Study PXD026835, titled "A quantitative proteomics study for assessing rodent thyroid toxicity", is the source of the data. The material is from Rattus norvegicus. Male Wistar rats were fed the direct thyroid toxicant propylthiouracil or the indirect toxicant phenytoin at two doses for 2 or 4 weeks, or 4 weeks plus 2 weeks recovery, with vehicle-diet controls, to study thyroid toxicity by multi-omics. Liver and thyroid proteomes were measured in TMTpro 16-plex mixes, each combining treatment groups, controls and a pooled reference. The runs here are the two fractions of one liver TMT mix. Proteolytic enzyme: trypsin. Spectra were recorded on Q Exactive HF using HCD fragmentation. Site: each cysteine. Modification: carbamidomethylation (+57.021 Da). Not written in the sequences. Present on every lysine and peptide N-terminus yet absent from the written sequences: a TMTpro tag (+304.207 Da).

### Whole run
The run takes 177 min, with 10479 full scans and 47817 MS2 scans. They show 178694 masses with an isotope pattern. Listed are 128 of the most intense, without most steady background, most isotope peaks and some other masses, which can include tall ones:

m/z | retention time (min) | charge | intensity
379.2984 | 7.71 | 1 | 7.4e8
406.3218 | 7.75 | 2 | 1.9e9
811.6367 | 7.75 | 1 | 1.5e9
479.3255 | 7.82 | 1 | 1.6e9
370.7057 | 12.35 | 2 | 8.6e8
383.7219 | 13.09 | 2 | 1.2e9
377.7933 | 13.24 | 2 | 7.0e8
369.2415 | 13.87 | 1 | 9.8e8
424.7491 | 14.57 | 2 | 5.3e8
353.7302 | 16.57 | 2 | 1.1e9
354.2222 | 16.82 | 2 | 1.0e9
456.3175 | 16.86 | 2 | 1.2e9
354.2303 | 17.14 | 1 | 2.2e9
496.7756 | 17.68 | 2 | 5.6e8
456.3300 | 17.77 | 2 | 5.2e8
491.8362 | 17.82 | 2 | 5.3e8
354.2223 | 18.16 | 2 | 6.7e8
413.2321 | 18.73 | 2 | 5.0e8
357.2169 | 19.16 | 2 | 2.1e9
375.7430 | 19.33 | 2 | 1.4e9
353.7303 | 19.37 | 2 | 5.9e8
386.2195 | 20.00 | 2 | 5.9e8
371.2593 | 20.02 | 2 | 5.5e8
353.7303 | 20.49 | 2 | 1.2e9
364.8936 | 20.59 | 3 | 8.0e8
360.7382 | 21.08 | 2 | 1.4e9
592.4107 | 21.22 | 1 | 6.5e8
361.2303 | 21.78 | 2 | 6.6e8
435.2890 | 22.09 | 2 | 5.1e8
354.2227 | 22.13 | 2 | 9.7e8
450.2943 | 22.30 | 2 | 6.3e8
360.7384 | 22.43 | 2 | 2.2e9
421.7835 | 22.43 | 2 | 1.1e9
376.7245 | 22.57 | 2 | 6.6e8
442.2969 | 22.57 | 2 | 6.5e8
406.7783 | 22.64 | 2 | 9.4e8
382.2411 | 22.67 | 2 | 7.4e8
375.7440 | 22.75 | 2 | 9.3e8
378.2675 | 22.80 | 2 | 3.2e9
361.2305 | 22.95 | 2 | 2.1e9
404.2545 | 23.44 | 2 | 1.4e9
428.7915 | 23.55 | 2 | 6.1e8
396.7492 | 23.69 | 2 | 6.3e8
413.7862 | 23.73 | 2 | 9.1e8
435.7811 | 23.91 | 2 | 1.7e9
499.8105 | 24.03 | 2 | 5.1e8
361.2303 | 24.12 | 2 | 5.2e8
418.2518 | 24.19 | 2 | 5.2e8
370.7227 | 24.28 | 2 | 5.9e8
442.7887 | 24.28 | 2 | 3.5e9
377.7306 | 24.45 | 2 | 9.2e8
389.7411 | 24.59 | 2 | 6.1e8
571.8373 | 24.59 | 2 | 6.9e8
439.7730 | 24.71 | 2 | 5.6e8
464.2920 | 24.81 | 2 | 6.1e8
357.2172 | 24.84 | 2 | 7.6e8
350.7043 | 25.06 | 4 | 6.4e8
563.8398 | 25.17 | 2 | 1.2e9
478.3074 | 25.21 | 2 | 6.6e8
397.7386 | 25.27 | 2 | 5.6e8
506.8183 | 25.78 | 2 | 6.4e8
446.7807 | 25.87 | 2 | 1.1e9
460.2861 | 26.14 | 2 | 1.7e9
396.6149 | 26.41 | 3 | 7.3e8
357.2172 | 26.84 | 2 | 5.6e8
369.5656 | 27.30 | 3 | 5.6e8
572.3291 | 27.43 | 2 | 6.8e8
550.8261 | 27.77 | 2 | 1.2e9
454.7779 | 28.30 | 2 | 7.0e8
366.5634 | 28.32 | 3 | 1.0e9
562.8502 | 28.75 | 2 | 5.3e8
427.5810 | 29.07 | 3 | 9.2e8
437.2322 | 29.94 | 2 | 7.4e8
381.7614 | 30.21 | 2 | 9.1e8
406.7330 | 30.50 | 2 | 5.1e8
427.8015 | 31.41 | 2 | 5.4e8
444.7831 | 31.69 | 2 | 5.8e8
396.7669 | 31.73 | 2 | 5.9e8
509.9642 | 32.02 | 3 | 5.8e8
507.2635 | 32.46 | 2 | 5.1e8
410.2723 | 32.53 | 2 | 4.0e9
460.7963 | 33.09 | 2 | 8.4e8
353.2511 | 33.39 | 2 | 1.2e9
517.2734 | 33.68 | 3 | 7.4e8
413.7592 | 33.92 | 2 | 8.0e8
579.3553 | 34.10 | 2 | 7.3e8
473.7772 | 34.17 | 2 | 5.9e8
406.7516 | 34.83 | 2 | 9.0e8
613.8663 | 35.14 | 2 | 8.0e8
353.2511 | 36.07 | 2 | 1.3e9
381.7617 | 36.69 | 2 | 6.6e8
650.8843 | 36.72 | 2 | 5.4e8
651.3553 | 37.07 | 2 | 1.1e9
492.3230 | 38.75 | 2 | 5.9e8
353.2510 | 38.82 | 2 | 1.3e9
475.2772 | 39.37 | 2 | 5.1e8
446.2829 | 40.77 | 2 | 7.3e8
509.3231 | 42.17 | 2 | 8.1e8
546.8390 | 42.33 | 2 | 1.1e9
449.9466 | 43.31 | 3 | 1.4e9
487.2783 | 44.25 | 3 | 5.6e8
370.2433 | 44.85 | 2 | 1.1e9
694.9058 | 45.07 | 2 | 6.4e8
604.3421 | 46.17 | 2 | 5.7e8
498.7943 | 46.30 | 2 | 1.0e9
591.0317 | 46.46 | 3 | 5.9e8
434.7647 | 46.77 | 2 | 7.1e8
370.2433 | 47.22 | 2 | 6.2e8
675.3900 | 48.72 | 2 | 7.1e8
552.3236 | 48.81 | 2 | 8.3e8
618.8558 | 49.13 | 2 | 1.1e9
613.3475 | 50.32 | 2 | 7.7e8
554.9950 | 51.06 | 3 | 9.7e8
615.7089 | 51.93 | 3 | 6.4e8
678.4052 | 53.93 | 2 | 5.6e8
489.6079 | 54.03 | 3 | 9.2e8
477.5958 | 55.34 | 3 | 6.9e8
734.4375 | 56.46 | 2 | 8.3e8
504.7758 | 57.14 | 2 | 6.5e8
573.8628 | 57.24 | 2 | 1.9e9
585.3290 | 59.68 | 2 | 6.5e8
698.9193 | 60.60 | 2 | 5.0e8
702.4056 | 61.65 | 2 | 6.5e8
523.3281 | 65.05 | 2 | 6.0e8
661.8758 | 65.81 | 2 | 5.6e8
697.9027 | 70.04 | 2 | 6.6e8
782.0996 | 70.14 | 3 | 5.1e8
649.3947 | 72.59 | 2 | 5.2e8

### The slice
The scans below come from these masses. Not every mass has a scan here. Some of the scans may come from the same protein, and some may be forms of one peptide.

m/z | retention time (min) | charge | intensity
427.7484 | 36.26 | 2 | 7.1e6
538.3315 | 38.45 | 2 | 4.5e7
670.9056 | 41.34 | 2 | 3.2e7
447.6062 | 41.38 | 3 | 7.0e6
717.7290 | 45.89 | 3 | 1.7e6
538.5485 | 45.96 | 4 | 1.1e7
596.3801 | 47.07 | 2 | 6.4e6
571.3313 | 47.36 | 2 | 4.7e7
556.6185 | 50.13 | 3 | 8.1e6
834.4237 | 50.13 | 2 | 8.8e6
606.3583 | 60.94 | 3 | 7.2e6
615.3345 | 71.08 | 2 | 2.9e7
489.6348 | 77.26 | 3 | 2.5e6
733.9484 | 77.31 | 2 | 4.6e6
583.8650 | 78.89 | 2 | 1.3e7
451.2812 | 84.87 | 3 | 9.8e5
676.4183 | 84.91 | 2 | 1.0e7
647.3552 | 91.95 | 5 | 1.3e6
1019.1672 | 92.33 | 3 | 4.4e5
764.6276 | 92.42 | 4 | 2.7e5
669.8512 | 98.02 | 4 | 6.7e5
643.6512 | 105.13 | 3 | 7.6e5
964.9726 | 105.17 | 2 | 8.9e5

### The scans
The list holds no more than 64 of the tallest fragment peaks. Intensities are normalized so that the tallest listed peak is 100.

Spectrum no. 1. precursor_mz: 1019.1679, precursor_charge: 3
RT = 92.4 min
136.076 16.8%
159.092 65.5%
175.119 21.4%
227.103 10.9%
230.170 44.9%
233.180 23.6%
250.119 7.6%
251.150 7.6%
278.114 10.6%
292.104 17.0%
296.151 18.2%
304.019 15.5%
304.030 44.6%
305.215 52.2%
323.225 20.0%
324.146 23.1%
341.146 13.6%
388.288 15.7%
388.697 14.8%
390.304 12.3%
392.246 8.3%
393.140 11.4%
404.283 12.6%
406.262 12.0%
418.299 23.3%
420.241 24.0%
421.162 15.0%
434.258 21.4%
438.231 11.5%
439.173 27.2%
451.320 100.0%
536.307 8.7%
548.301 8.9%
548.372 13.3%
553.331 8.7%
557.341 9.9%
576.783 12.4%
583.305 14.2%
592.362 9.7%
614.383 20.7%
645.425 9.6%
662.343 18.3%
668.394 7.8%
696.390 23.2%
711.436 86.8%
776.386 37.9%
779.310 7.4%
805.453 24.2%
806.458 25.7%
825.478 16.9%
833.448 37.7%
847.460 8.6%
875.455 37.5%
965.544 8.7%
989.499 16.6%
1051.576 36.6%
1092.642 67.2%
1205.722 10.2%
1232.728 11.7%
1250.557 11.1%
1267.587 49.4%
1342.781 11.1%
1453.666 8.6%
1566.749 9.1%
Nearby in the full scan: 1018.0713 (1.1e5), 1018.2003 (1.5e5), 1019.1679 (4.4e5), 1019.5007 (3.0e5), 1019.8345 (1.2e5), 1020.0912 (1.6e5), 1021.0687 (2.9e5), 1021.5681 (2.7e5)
Candidate sequences:
1) ENNNVNYDWIHWDPENPYK (confidence 99%)
Protein: 1,4-alpha-glucan branching enzyme (Gbe1, A0A0G2JTB2)
Fragment matches:
| m/z | ion |
|---|---|
| 451.32 | y1 |
| 614.38 | y2 |
| 711.44 | y3 |
| 825.48 | y4 |
| 1051.58 | y6 |
| 434.26 | b1 |
| 548.30 | b2 |
| 662.34 | b3 |
| 776.39 | b4 |
| 875.46 | b5 |
| 989.50 | b6 |
| 1267.59 | b8 |
| 1453.67 | b9 |
| 1566.75 | b10 |
| 1250.56 | b8-NH3 |
| 406.26 | a1 |
| 847.46 | a5 |
| 227.10 | int PE |
| 250.12 | int NY-CO |
| 251.15 | int IH |
| 278.11 | int NY |
| 296.15 | int HW-CO |
| 324.15 | int HW |
| 341.15 | int PEN |
| 393.14 | int NYD |
| 439.17 | int HWD |
| 136.08 | imm. Y |
| 159.09 | imm. W |
| 305.22 | intact tag |

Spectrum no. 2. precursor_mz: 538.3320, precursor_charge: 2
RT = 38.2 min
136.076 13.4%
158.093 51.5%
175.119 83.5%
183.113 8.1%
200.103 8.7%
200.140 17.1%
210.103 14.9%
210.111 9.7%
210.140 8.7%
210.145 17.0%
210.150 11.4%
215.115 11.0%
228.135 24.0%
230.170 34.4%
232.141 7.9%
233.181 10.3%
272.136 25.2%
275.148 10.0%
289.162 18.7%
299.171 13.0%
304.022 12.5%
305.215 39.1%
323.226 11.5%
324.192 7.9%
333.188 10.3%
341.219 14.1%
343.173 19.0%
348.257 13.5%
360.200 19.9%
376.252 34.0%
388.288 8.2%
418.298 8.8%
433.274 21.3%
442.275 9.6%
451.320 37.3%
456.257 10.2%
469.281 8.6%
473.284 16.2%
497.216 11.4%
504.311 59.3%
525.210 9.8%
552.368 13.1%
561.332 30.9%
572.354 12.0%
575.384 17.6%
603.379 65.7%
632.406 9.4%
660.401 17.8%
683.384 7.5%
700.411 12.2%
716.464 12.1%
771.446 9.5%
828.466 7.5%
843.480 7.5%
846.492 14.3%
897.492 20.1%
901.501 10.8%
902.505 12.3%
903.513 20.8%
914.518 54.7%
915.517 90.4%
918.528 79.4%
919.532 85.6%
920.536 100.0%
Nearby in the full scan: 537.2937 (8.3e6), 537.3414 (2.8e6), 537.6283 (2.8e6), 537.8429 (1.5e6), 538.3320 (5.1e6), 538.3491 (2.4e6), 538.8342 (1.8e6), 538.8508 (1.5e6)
Candidate sequences:
1) AQVLAGGR (confidence 99%)
Protein: Succinate--CoA ligase [ADP-forming] subunit beta, mitochondrial (Sucla2, F1LM47)
Fragment matches:
| m/z | ion |
|---|---|
| 175.12 | y1 |
| 232.14 | y2 |
| 289.16 | y3 |
| 360.20 | y4 |
| 473.28 | y5 |
| 572.35 | y6 |
| 700.41 | y7 |
| 376.25 | b1 |
| 504.31 | b2 |
| 603.38 | b3 |
| 716.46 | b4 |
| 158.09 | y1-NH3 |
| 215.12 | y2-NH3 |
| 272.14 | y3-NH3 |
| 343.17 | y4-NH3 |
| 456.26 | y5-NH3 |
| 683.38 | y7-NH3 |
| 348.26 | a1 |
| 575.38 | a3 |
| 299.17 | int LAGG |
| 341.22 | int QVL |
| 305.22 | intact tag |

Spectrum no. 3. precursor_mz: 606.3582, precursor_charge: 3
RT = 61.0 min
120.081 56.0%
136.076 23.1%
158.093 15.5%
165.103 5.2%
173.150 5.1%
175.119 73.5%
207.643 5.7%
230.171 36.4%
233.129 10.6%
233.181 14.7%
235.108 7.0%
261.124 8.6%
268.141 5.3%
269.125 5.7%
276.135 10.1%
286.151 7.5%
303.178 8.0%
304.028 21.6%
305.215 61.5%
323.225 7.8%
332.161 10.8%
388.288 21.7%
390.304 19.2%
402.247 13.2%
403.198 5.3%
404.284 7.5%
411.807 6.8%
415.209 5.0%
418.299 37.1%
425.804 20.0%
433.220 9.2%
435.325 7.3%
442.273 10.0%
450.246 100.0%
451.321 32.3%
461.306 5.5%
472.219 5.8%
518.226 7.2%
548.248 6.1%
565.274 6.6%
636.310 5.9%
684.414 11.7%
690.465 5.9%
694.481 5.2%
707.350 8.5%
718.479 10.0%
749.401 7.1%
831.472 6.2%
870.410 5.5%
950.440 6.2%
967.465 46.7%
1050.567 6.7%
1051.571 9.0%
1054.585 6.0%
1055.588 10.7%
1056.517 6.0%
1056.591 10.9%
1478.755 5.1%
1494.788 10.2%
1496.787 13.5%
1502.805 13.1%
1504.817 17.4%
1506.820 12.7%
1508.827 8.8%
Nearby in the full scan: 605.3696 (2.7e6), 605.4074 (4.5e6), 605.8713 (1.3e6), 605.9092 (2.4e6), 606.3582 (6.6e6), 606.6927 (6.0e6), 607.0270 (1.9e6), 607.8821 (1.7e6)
Candidate sequences:
1) LKPYAADFQR (confidence 99%)
Protein: 1,4-alpha-glucan branching enzyme (Gbe1, A0A0G2JTB2)
Fragment matches:
| m/z | ion |
|---|---|
| 175.12 | y1 |
| 303.18 | y2 |
| 450.25 | y3 |
| 565.27 | y4 |
| 636.31 | y5 |
| 707.35 | y6 |
| 870.41 | y7 |
| 967.47 | y8 |
| 418.30 | b1 |
| 425.80 | b2++ |
| 684.41 | b7++ |
| 158.09 | y1-NH3 |
| 286.15 | y2-NH3 |
| 433.22 | y3-NH3 |
| 548.25 | y4-NH3 |
| 950.44 | y8-NH3 |
| 390.30 | a1 |
| 233.13 | int PY-CO |
| 235.11 | int YA |
| 261.12 | int PY |
| 276.14 | int FQ |
| 332.16 | int PYA |
| 403.20 | int PYAA |
| 518.23 | int PYAAD |
| 120.08 | imm. F |
| 136.08 | imm. Y |
| 305.22 | intact tag |

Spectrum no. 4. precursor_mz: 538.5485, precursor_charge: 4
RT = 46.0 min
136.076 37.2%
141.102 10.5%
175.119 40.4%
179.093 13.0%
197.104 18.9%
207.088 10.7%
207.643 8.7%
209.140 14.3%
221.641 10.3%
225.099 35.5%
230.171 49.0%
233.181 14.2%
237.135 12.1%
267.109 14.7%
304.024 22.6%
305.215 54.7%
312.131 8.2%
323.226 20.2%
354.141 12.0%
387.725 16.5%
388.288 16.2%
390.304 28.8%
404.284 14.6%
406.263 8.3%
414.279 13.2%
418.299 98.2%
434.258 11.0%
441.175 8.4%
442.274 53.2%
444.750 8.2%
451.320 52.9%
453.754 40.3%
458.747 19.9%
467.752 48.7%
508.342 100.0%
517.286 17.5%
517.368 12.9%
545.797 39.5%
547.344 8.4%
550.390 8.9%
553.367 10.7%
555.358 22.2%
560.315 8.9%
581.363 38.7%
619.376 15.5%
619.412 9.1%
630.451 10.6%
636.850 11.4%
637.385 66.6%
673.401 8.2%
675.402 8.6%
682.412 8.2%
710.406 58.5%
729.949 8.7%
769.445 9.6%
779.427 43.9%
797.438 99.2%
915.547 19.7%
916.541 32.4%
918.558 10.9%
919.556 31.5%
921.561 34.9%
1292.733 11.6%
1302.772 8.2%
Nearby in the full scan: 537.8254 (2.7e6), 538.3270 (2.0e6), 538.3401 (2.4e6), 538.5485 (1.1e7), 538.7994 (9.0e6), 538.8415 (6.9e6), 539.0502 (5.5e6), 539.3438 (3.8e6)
Candidate sequences:
1) IYESHVGISSHEGK (confidence 99%)
Protein: 1,4-alpha-glucan branching enzyme (Gbe1, A0A0G2JTB2)
Fragment matches:
| m/z | ion |
|---|---|
| 451.32 | y1 |
| 508.34 | y2 |
| 637.39 | y3 |
| 387.73 | y4++ |
| 418.30 | b1 |
| 581.36 | b2 |
| 710.41 | b3 |
| 797.44 | b4 |
| 467.75 | b5++ |
| 517.29 | b6++ |
| 545.80 | b7++ |
| 619.38 | y3-H2O |
| 779.43 | b4-H2O |
| 458.75 | b5-H2O++ |
| 636.85 | b9-H2O++ |
| 390.30 | a1 |
| 553.37 | a2 |
| 682.41 | a3 |
| 769.45 | a4 |
| 197.10 | int SH-CO |
| 207.09 | int SH-H2O |
| 209.14 | int HV-CO |
| 225.10 | int SH |
| 237.14 | int HV |
| 267.11 | int HE |
| 312.13 | int SSH |
| 354.14 | int ESH |
| 441.18 | int SSHE |
| 136.08 | imm. Y |
| 305.22 | intact tag |

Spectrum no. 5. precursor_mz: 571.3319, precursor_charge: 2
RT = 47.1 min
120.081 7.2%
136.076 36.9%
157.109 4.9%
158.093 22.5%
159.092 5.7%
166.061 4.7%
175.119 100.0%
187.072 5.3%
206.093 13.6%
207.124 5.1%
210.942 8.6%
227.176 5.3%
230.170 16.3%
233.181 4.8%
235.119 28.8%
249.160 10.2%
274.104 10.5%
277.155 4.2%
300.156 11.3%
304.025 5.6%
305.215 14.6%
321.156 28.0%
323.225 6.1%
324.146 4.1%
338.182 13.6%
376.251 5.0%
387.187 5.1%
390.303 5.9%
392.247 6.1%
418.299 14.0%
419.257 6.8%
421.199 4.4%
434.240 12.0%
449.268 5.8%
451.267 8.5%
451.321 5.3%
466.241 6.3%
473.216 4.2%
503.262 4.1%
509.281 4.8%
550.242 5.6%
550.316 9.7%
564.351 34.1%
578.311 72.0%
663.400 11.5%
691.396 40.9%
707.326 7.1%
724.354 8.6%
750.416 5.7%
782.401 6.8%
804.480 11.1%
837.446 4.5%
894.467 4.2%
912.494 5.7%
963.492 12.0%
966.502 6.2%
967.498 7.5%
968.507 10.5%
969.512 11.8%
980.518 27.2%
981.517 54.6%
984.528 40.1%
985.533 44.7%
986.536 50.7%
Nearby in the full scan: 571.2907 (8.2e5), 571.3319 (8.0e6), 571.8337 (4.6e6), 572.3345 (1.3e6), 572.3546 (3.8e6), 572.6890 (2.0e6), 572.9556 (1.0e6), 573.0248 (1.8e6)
Candidate sequences:
1) SGEILYR (confidence 99%)
Protein: 1,4-alpha-glucan branching enzyme (Gbe1, A0A0G2JTB2)
Fragment matches:
| m/z | ion |
|---|---|
| 175.12 | y1 |
| 338.18 | y2 |
| 451.27 | y3 |
| 564.35 | y4 |
| 750.42 | y6 |
| 392.25 | b1 |
| 449.27 | b2 |
| 578.31 | b3 |
| 691.40 | b4 |
| 804.48 | b5 |
| 157.11 | y1-H2O |
| 158.09 | y1-NH3 |
| 321.16 | y2-NH3 |
| 434.24 | y3-NH3 |
| 550.32 | a3 |
| 663.40 | a4 |
| 187.07 | int GE |
| 227.18 | int IL |
| 249.16 | int LY-CO |
| 277.16 | int LY |
| 300.16 | int GEI |
| 136.08 | imm. Y |
| 305.22 | intact tag |

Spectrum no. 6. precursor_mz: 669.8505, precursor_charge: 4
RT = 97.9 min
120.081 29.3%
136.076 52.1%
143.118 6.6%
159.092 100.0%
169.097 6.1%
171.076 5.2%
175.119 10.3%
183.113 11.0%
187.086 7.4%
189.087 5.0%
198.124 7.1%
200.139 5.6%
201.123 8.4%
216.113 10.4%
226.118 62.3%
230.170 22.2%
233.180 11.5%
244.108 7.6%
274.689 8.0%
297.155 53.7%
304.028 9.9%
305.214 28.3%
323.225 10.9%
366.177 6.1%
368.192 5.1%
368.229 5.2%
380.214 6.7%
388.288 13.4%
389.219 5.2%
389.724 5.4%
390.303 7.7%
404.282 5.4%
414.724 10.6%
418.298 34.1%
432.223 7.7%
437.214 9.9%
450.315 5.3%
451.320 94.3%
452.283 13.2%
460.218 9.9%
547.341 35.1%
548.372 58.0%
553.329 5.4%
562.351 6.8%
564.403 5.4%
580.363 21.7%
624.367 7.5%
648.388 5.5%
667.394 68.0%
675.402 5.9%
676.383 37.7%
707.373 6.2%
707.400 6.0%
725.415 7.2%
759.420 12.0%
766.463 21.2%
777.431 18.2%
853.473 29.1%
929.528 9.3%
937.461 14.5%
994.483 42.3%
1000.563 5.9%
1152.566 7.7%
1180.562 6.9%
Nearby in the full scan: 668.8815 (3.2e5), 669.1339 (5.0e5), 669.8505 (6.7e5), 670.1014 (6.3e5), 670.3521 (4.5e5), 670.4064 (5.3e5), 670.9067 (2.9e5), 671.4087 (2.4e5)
Candidate sequences:
1) LEETCGWLSAPQAYVSEK (confidence 99%)
Protein: 1,4-alpha-glucan branching enzyme (Gbe1, A0A0G2JTB2)
Fragment matches:
| m/z | ion |
|---|---|
| 451.32 | y1 |
| 580.36 | y2 |
| 667.39 | y3 |
| 766.46 | y4 |
| 929.53 | y5 |
| 1000.56 | y6 |
| 418.30 | b1 |
| 547.34 | b2 |
| 676.38 | b3 |
| 777.43 | b4 |
| 937.46 | b5 |
| 994.48 | b6 |
| 1180.56 | b7 |
| 562.35 | y2-H2O |
| 759.42 | b4-H2O |
| 390.30 | a1 |
| 648.39 | a3 |
| 1152.57 | a7 |
| 169.10 | int AP |
| 183.11 | int LS-H2O |
| 198.12 | int PQ-CO |
| 201.12 | int LS |
| 216.11 | int GW-CO |
| 226.12 | int PQ |
| 244.11 | int GW |
| 297.16 | int APQ |
| 368.19 | int APQA |
| 460.22 | int PQAY |
| 136.08 | imm. Y |
| 159.09 | imm. W |
| 305.21 | intact tag |

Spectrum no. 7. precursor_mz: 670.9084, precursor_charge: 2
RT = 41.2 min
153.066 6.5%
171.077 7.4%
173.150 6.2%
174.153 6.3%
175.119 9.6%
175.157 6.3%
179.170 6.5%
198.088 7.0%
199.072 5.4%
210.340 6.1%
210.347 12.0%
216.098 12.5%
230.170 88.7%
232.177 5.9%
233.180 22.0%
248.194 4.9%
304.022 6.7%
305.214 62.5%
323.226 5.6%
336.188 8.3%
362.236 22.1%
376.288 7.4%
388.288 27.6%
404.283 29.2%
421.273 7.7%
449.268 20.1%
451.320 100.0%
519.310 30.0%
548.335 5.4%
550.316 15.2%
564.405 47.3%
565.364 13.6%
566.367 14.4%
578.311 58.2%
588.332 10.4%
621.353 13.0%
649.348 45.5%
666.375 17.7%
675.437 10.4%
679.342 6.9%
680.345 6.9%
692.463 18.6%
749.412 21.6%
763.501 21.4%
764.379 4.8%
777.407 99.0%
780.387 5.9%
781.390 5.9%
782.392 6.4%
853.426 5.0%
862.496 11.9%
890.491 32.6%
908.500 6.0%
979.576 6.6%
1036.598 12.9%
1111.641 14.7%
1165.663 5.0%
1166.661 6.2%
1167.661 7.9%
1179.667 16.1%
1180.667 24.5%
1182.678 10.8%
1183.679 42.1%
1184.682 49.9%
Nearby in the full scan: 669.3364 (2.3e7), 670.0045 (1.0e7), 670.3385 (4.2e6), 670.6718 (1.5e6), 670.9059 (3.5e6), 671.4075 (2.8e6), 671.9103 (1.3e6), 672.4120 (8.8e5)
Candidate sequences:
1) GSEAQLK (confidence 99%)
Protein: 1,4-alpha-glucan branching enzyme (Gbe1, A0A0G2JTB2)
Fragment matches:
| m/z | ion |
|---|---|
| 451.32 | y1 |
| 564.41 | y2 |
| 692.46 | y3 |
| 763.50 | y4 |
| 979.58 | y6 |
| 362.24 | b1 |
| 449.27 | b2 |
| 578.31 | b3 |
| 649.35 | b4 |
| 777.41 | b5 |
| 890.49 | b6 |
| 675.44 | y3-NH3 |
| 421.27 | a2 |
| 550.32 | a3 |
| 621.35 | a4 |
| 749.41 | a5 |
| 862.50 | a6 |
| 305.21 | intact tag |

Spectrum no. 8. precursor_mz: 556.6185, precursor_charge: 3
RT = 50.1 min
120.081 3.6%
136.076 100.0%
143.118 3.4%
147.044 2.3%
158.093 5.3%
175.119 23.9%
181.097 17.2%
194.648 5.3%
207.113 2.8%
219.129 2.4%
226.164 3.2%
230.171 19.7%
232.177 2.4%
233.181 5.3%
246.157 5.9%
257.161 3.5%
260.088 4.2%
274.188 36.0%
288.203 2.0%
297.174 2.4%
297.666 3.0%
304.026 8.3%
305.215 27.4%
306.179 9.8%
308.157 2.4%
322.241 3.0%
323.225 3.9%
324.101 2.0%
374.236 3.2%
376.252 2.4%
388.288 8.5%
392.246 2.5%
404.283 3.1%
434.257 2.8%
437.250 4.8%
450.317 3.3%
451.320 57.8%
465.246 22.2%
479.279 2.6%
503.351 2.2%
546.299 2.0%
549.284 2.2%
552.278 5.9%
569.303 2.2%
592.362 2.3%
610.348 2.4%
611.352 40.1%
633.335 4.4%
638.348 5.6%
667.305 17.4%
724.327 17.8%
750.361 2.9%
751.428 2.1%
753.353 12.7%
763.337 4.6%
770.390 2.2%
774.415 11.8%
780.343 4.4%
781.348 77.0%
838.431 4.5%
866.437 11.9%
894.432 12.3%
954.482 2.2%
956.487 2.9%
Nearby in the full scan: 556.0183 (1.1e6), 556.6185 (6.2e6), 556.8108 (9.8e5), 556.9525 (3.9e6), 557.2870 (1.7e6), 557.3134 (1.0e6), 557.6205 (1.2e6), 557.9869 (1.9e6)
Candidate sequences:
1) CSDGGIYCK (confidence 99%)
Protein: 1,4-alpha-glucan branching enzyme (Gbe1, A0A0G2JTB2)
Fragment matches:
| m/z | ion |
|---|---|
| 451.32 | y1 |
| 226.16 | y1++ |
| 611.35 | y2 |
| 306.18 | y2++ |
| 774.42 | y3 |
| 465.25 | b1 |
| 552.28 | b2 |
| 667.31 | b3 |
| 724.33 | b4 |
| 781.35 | b5 |
| 894.43 | b6 |
| 297.67 | y2-NH3++ |
| 763.34 | b5-H2O |
| 437.25 | a1 |
| 753.35 | a5 |
| 866.44 | a6 |
| 260.09 | int SDG |
| 324.10 | int YC |
| 136.08 | imm. Y |
| 305.22 | intact tag |

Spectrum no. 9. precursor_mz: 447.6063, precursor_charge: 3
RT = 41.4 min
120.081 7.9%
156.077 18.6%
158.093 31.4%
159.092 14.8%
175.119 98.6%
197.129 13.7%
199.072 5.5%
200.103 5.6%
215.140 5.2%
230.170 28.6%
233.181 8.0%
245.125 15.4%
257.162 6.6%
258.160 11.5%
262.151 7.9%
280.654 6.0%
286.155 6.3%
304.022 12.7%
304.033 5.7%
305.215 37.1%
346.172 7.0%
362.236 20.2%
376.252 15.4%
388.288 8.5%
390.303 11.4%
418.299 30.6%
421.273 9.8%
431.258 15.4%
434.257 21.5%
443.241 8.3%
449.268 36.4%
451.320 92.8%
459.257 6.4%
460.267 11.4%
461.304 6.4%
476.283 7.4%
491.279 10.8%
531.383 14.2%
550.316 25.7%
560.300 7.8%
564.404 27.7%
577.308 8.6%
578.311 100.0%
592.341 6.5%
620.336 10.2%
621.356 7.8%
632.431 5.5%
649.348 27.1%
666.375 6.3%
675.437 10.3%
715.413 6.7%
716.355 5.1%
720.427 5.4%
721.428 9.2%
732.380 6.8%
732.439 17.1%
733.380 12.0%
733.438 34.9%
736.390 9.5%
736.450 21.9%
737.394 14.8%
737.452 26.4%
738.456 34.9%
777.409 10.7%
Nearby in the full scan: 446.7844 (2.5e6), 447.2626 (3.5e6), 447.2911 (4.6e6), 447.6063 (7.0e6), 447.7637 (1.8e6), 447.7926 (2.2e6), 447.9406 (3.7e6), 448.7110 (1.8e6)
Same neutral mass as scan 7, in a different charge state and at about the same time. Shared peaks include that scan's b1, b2, b3, b4, b5, y1 and y2.
Candidate sequences:
1) GSEAQLK (confidence 98%)
Protein: 1,4-alpha-glucan branching enzyme (Gbe1, A0A0G2JTB2)
Fragment matches:
| m/z | ion |
|---|---|
| 451.32 | y1 |
| 564.40 | y2 |
| 362.24 | b1 |
| 449.27 | b2 |
| 578.31 | b3 |
| 649.35 | b4 |
| 777.41 | b5 |
| 675.44 | y3-NH3 |
| 431.26 | b2-H2O |
| 560.30 | b3-H2O |
| 421.27 | a2 |
| 550.32 | a3 |
| 621.36 | a4 |
| 305.22 | intact tag |

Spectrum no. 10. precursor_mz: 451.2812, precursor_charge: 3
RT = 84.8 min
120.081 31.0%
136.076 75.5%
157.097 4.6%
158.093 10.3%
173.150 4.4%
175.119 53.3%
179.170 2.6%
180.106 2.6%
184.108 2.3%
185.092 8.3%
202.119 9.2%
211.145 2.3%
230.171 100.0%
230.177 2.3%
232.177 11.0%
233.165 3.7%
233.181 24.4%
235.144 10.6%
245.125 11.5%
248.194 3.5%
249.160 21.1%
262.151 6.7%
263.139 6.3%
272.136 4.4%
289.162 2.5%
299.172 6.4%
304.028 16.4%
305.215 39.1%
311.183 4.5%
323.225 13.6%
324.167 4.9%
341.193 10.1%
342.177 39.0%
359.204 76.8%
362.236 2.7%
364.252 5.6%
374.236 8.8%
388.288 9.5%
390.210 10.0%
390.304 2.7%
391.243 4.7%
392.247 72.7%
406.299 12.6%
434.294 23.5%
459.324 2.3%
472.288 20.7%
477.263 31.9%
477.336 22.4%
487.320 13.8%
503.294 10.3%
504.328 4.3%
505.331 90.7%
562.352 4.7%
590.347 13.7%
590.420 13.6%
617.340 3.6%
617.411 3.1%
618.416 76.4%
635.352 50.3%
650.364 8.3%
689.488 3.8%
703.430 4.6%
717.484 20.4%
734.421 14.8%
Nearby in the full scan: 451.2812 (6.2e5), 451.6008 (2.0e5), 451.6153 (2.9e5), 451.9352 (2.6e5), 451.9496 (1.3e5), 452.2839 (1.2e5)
Candidate sequences:
1) SLLVYIPSR (confidence 99%)
Protein: 1,4-alpha-glucan branching enzyme (Gbe1, A0A0G2JTB2)
Fragment matches:
| m/z | ion |
|---|---|
| 175.12 | y1 |
| 262.15 | y2 |
| 359.20 | y3 |
| 180.11 | y3++ |
| 472.29 | y4 |
| 635.35 | y5 |
| 734.42 | y6 |
| 392.25 | b1 |
| 505.33 | b2 |
| 618.42 | b3 |
| 717.48 | b4 |
| 158.09 | y1-NH3 |
| 245.13 | y2-NH3 |
| 341.19 | y3-H2O |
| 342.18 | y3-NH3 |
| 617.34 | y5-H2O |
| 487.32 | b2-H2O |
| 364.25 | a1 |
| 477.34 | a2 |
| 590.42 | a3 |
| 689.49 | a4 |
| 157.10 | int PS-CO |
| 185.09 | int PS |
| 211.15 | int IP |
| 235.14 | int VY-CO |
| 263.14 | int VY |
| 136.08 | imm. Y |
| 305.22 | intact tag |

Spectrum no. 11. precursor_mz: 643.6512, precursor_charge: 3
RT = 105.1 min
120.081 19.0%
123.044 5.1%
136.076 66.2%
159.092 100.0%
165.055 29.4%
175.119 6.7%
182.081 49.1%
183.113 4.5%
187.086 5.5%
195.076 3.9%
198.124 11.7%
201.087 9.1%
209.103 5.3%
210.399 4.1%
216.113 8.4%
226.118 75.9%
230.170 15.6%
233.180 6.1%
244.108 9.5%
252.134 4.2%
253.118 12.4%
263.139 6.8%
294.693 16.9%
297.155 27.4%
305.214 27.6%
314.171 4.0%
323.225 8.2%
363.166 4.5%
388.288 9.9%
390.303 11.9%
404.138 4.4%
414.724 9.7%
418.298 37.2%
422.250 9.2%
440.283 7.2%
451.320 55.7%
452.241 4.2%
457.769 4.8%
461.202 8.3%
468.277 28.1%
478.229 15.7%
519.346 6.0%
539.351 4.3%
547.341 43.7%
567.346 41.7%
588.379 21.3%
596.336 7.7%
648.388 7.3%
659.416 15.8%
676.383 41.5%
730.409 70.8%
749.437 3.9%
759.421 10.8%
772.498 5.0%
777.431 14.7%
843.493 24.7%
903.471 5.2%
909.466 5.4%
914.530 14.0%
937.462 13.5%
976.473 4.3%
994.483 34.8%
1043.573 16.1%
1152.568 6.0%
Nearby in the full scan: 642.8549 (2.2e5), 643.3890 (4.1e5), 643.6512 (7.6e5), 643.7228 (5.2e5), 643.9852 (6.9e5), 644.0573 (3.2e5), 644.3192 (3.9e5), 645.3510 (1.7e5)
Relative to scan 6, this peptide measures about 747.44 Da lighter. Recurring here: scan 6's b1, b2, b3, b4, b5 and b6. Moved by the same mass: scan 6's y5 to 182.08 (y1 here), y6 to 253.12 (y2 here).
Candidate sequences:
1) LEETCGWLSAPQAY (confidence 99%)
Protein: 1,4-alpha-glucan branching enzyme (Gbe1, A0A0G2JTB2)
Fragment matches:
| m/z | ion |
|---|---|
| 182.08 | y1 |
| 253.12 | y2 |
| 478.23 | y4 |
| 418.30 | b1 |
| 547.34 | b2 |
| 676.38 | b3 |
| 777.43 | b4 |
| 937.46 | b5 |
| 994.48 | b6 |
| 363.17 | y3-H2O |
| 461.20 | y4-NH3 |
| 759.42 | b4-H2O |
| 976.47 | b6-H2O |
| 390.30 | a1 |
| 519.35 | a2 |
| 648.39 | a3 |
| 749.44 | a4 |
| 909.47 | a5 |
| 198.12 | int PQ-CO |
| 216.11 | int GW-CO |
| 226.12 | int PQ |
| 244.11 | int GW |
| 297.16 | int APQ |
| 404.14 | int CGW |
| 136.08 | imm. Y |
| 159.09 | imm. W |
| 305.21 | intact tag |

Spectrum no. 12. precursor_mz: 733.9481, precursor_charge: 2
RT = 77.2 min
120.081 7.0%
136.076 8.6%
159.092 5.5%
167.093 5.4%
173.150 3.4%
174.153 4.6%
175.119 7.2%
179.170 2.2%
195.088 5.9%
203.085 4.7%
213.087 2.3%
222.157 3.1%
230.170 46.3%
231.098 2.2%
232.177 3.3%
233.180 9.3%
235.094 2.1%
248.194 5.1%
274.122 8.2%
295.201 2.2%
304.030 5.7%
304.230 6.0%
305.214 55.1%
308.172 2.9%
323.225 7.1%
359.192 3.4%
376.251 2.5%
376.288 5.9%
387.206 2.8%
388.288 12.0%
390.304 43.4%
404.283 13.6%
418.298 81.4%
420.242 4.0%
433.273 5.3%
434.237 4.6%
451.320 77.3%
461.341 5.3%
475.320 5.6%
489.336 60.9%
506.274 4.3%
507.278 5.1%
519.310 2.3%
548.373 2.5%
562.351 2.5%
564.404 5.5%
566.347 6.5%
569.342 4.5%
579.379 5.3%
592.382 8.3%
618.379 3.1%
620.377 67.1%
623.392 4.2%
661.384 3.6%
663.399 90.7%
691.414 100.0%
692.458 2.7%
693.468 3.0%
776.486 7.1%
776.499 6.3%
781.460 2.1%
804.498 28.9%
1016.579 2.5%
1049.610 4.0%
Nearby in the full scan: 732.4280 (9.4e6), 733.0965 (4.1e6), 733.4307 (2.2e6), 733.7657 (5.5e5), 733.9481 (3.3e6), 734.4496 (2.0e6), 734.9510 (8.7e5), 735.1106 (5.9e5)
Candidate sequences:
1) LAMAIPDK (confidence 99%)
Protein: 1,4-alpha-glucan branching enzyme (Gbe1, A0A0G2JTB2)
Fragment matches:
| m/z | ion |
|---|---|
| 451.32 | y1 |
| 566.35 | y2 |
| 663.40 | y3 |
| 776.49 | y4 |
| 418.30 | b1 |
| 489.34 | b2 |
| 620.38 | b3 |
| 691.41 | b4 |
| 804.50 | b5 |
| 1016.58 | b7 |
| 390.30 | a1 |
| 461.34 | a2 |
| 592.38 | a3 |
| 776.50 | a5 |
| 203.09 | int AM |
| 213.09 | int PD |
| 274.12 | int AMA |
| 387.21 | int AMAI |
| 305.21 | intact tag |

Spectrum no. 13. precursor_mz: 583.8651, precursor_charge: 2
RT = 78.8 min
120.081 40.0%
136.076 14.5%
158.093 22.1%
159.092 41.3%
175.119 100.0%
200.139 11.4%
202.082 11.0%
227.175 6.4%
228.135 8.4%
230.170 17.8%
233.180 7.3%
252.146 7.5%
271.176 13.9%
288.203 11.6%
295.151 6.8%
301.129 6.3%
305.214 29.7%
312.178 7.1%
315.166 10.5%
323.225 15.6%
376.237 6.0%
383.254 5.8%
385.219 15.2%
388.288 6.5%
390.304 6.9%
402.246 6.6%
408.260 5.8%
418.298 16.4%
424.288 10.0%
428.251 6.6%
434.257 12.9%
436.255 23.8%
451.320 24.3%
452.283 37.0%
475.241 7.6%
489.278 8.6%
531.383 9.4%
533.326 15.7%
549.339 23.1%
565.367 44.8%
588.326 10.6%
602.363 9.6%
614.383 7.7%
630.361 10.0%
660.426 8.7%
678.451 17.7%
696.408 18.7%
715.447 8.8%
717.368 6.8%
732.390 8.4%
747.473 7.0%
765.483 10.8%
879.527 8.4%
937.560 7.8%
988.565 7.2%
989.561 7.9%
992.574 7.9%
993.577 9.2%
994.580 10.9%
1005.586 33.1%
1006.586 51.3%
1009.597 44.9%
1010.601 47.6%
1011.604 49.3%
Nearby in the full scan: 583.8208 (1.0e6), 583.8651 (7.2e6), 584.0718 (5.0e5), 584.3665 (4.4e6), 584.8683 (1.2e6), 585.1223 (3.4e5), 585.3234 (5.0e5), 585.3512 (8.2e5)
Candidate sequences:
1) FLLSNIR (confidence 99%)
Protein: 1,4-alpha-glucan branching enzyme (Gbe1, A0A0G2JTB2)
Fragment matches:
| m/z | ion |
|---|---|
| 175.12 | y1 |
| 288.20 | y2 |
| 402.25 | y3 |
| 489.28 | y4 |
| 602.36 | y5 |
| 715.45 | y6 |
| 452.28 | b1 |
| 565.37 | b2 |
| 678.45 | b3 |
| 765.48 | b4 |
| 879.53 | b5 |
| 158.09 | y1-NH3 |
| 271.18 | y2-NH3 |
| 385.22 | y3-NH3 |
| 747.47 | b4-H2O |
| 424.29 | a1 |
| 315.17 | int LSN |
| 428.25 | int LLSN |
| 120.08 | imm. F |
| 305.21 | intact tag |

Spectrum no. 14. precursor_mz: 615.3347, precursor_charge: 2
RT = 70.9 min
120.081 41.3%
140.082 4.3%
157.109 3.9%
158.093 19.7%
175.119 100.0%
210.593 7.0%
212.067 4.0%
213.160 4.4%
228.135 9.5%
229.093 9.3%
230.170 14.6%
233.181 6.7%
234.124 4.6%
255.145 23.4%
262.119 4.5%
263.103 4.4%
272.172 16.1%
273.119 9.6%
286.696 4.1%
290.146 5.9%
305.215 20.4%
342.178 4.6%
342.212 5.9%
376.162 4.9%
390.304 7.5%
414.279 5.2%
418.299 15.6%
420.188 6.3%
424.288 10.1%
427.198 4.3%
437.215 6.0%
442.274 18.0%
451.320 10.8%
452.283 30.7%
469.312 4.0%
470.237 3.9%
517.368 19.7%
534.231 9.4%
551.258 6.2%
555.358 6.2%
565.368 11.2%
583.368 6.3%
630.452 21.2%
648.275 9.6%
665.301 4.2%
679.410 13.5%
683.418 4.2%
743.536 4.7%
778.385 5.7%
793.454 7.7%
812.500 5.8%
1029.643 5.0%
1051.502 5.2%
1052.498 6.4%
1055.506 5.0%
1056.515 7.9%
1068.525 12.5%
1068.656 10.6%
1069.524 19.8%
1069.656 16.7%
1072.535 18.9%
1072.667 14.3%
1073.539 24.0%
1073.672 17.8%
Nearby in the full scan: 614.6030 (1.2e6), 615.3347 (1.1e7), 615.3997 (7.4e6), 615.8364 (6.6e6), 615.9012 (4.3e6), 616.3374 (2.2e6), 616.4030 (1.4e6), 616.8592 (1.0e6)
Candidate sequences:
1) FLNNFDR (confidence 99%)
Protein: 1,4-alpha-glucan branching enzyme (Gbe1, A0A0G2JTB2)
Fragment matches:
| m/z | ion |
|---|---|
| 175.12 | y1 |
| 290.15 | y2 |
| 437.22 | y3 |
| 551.26 | y4 |
| 665.30 | y5 |
| 778.39 | y6 |
| 452.28 | b1 |
| 565.37 | b2 |
| 679.41 | b3 |
| 793.45 | b4 |
| 157.11 | y1-H2O |
| 158.09 | y1-NH3 |
| 273.12 | y2-NH3 |
| 420.19 | y3-NH3 |
| 534.23 | y4-NH3 |
| 648.28 | y5-NH3 |
| 424.29 | a1 |
| 342.18 | int LNN |
| 376.16 | int NNF |
| 120.08 | imm. F |
| 305.22 | intact tag |

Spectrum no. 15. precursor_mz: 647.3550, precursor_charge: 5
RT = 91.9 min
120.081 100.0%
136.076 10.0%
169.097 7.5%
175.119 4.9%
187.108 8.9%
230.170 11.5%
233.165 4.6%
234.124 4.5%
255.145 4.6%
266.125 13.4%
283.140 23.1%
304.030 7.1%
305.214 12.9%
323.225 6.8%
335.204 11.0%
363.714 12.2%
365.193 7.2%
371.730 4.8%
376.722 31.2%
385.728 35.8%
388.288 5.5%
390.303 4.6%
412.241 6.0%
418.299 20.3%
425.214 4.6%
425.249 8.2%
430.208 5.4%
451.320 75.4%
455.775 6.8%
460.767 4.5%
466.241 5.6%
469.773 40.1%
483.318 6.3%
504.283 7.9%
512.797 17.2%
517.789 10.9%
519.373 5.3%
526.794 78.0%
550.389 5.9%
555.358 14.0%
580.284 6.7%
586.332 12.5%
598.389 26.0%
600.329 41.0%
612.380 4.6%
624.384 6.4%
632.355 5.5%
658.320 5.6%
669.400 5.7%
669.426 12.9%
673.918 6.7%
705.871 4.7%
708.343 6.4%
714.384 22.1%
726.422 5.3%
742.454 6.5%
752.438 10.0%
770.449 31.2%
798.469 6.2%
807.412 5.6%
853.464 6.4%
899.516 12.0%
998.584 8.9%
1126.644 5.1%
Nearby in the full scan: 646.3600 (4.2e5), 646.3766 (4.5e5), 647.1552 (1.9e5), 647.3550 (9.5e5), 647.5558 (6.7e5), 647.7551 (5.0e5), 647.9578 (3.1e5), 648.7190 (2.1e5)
Candidate sequences:
1) LHGGTPANFLDVGGGATVHQVTEAFK via the M+1 peak (confidence 99%)
Protein: Succinate--CoA ligase [ADP-forming] subunit beta, mitochondrial (Sucla2, F1LM47)
Fragment matches:
| m/z | ion |
|---|---|
| 451.32 | y1 |
| 598.39 | y2 |
| 669.43 | y3 |
| 798.47 | y4 |
| 899.52 | y5 |
| 998.58 | y6 |
| 1126.64 | y7 |
| 632.36 | y8++ |
| 853.46 | y14++ |
| 418.30 | b1 |
| 555.36 | b2 |
| 612.38 | b3 |
| 669.40 | b4 |
| 335.20 | b4++ |
| 770.45 | b5 |
| 385.73 | b5++ |
| 469.77 | b7++ |
| 526.79 | b8++ |
| 600.33 | b9++ |
| 714.38 | b11++ |
| 752.44 | b5-H2O |
| 376.72 | b5-H2O++ |
| 425.25 | b6-H2O++ |
| 460.77 | b7-H2O++ |
| 517.79 | b8-H2O++ |
| 705.87 | b11-NH3++ |
| 390.30 | a1 |
| 742.45 | a5 |
| 169.10 | int PA |
| 266.13 | int HQ |
| 283.14 | int PAN |
| 365.19 | int VHQ |
| 430.21 | int PANF |
| 466.24 | int TVHQ |
| 658.32 | int PANFLD |
| 120.08 | imm. F |
| 305.21 | intact tag |

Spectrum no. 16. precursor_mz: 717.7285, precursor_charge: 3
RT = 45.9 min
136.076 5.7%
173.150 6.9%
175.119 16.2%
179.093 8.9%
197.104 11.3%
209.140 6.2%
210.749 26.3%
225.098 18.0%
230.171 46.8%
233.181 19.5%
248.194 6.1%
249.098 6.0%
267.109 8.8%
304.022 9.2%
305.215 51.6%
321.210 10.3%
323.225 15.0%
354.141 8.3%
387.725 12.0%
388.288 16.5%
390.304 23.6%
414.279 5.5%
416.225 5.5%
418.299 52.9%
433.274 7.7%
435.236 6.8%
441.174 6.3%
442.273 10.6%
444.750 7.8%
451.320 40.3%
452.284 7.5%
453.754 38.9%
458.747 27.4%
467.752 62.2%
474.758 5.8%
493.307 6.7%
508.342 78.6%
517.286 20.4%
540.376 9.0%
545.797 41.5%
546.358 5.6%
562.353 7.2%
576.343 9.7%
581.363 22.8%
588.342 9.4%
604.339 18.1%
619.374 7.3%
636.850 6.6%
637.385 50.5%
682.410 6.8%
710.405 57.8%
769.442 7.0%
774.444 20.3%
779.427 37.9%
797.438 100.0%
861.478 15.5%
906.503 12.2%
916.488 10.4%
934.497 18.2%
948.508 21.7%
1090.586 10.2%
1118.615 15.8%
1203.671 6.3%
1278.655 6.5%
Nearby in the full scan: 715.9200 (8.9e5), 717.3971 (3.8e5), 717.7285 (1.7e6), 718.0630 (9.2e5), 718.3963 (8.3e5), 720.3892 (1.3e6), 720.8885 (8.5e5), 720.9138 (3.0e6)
The same neutral mass as scan 4, at another charge and at about the same time. The peaks in common include that scan's b4, b5++, b6++, b7++, y1, y2, y3 and y4++.
Candidate sequences:
1) IYESHVGISSHEGK (confidence 99%)
Protein: 1,4-alpha-glucan branching enzyme (Gbe1, A0A0G2JTB2)
Fragment matches:
| m/z | ion |
|---|---|
| 451.32 | y1 |
| 508.34 | y2 |
| 637.39 | y3 |
| 774.44 | y4 |
| 387.73 | y4++ |
| 861.48 | y5 |
| 948.51 | y6 |
| 474.76 | y6++ |
| 1118.62 | y8 |
| 418.30 | b1 |
| 581.36 | b2 |
| 710.41 | b3 |
| 797.44 | b4 |
| 934.50 | b5 |
| 467.75 | b5++ |
| 517.29 | b6++ |
| 1090.59 | b7 |
| 545.80 | b7++ |
| 1203.67 | b8 |
| 619.37 | y3-H2O |
| 779.43 | b4-H2O |
| 916.49 | b5-H2O |
| 458.75 | b5-H2O++ |
| 636.85 | b9-H2O++ |
| 390.30 | a1 |
| 682.41 | a3 |
| 769.44 | a4 |
| 906.50 | a5 |
| 197.10 | int SH-CO |
| 225.10 | int SH |
| 249.10 | int HE-H2O |
| 267.11 | int HE |
| 354.14 | int ESH |
| 441.17 | int SSHE |
| 136.08 | imm. Y |
| 305.22 | intact tag |

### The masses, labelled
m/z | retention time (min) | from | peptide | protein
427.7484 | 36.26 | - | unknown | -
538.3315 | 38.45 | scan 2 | AQVLAGGR | Sucla2
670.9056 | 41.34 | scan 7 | GSEAQLK | Gbe1
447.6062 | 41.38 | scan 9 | GSEAQLK | Gbe1
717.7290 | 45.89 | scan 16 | IYESHVGISSHEGK | Gbe1
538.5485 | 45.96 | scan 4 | IYESHVGISSHEGK | Gbe1
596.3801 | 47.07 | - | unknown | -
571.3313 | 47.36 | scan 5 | SGEILYR | Gbe1
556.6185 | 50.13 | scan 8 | CSDGGIYCK | Gbe1
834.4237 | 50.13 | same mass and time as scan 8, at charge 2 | CSDGGIYCK | Gbe1
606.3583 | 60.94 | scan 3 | LKPYAADFQR | Gbe1
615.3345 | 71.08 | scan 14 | FLNNFDR | Gbe1
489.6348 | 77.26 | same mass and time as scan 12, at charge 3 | LAMAIPDK | Gbe1
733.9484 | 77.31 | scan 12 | LAMAIPDK | Gbe1
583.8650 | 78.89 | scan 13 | FLLSNIR | Gbe1
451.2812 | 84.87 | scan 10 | SLLVYIPSR | Gbe1
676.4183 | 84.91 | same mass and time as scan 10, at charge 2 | SLLVYIPSR | Gbe1
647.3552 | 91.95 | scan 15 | LHGGTPANFLDVGGGATVHQVTEAFK via the M+1 peak | Sucla2
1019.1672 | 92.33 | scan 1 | ENNNVNYDWIHWDPENPYK | Gbe1
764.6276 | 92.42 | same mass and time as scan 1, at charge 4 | ENNNVNYDWIHWDPENPYK | Gbe1
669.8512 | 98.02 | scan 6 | LEETCGWLSAPQAYVSEK | Gbe1
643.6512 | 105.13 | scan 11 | LEETCGWLSAPQAY | Gbe1
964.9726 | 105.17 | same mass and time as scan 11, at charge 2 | LEETCGWLSAPQAY | Gbe1

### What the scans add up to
- Scans 1, 3, 4, 5, 6, 7, 8, 9, 10, 11, 12, 13, 14 and 16: 12 peptides of 1,4-alpha-glucan branching enzyme (Gbe1, A0A0G2JTB2). These scans cover residues 13-19, 38-47, 81-89, 150-156, 167-185, 199-212, 337-343, 435-442, 604-610, 615-632 and 707-715 of its 727 residues.
- Scans 2 and 15: 2 peptides of Succinate--CoA ligase [ADP-forming] subunit beta, mitochondrial (Sucla2, F1LM47). These scans cover residues 84-91 and 322-347 of its 448 residues.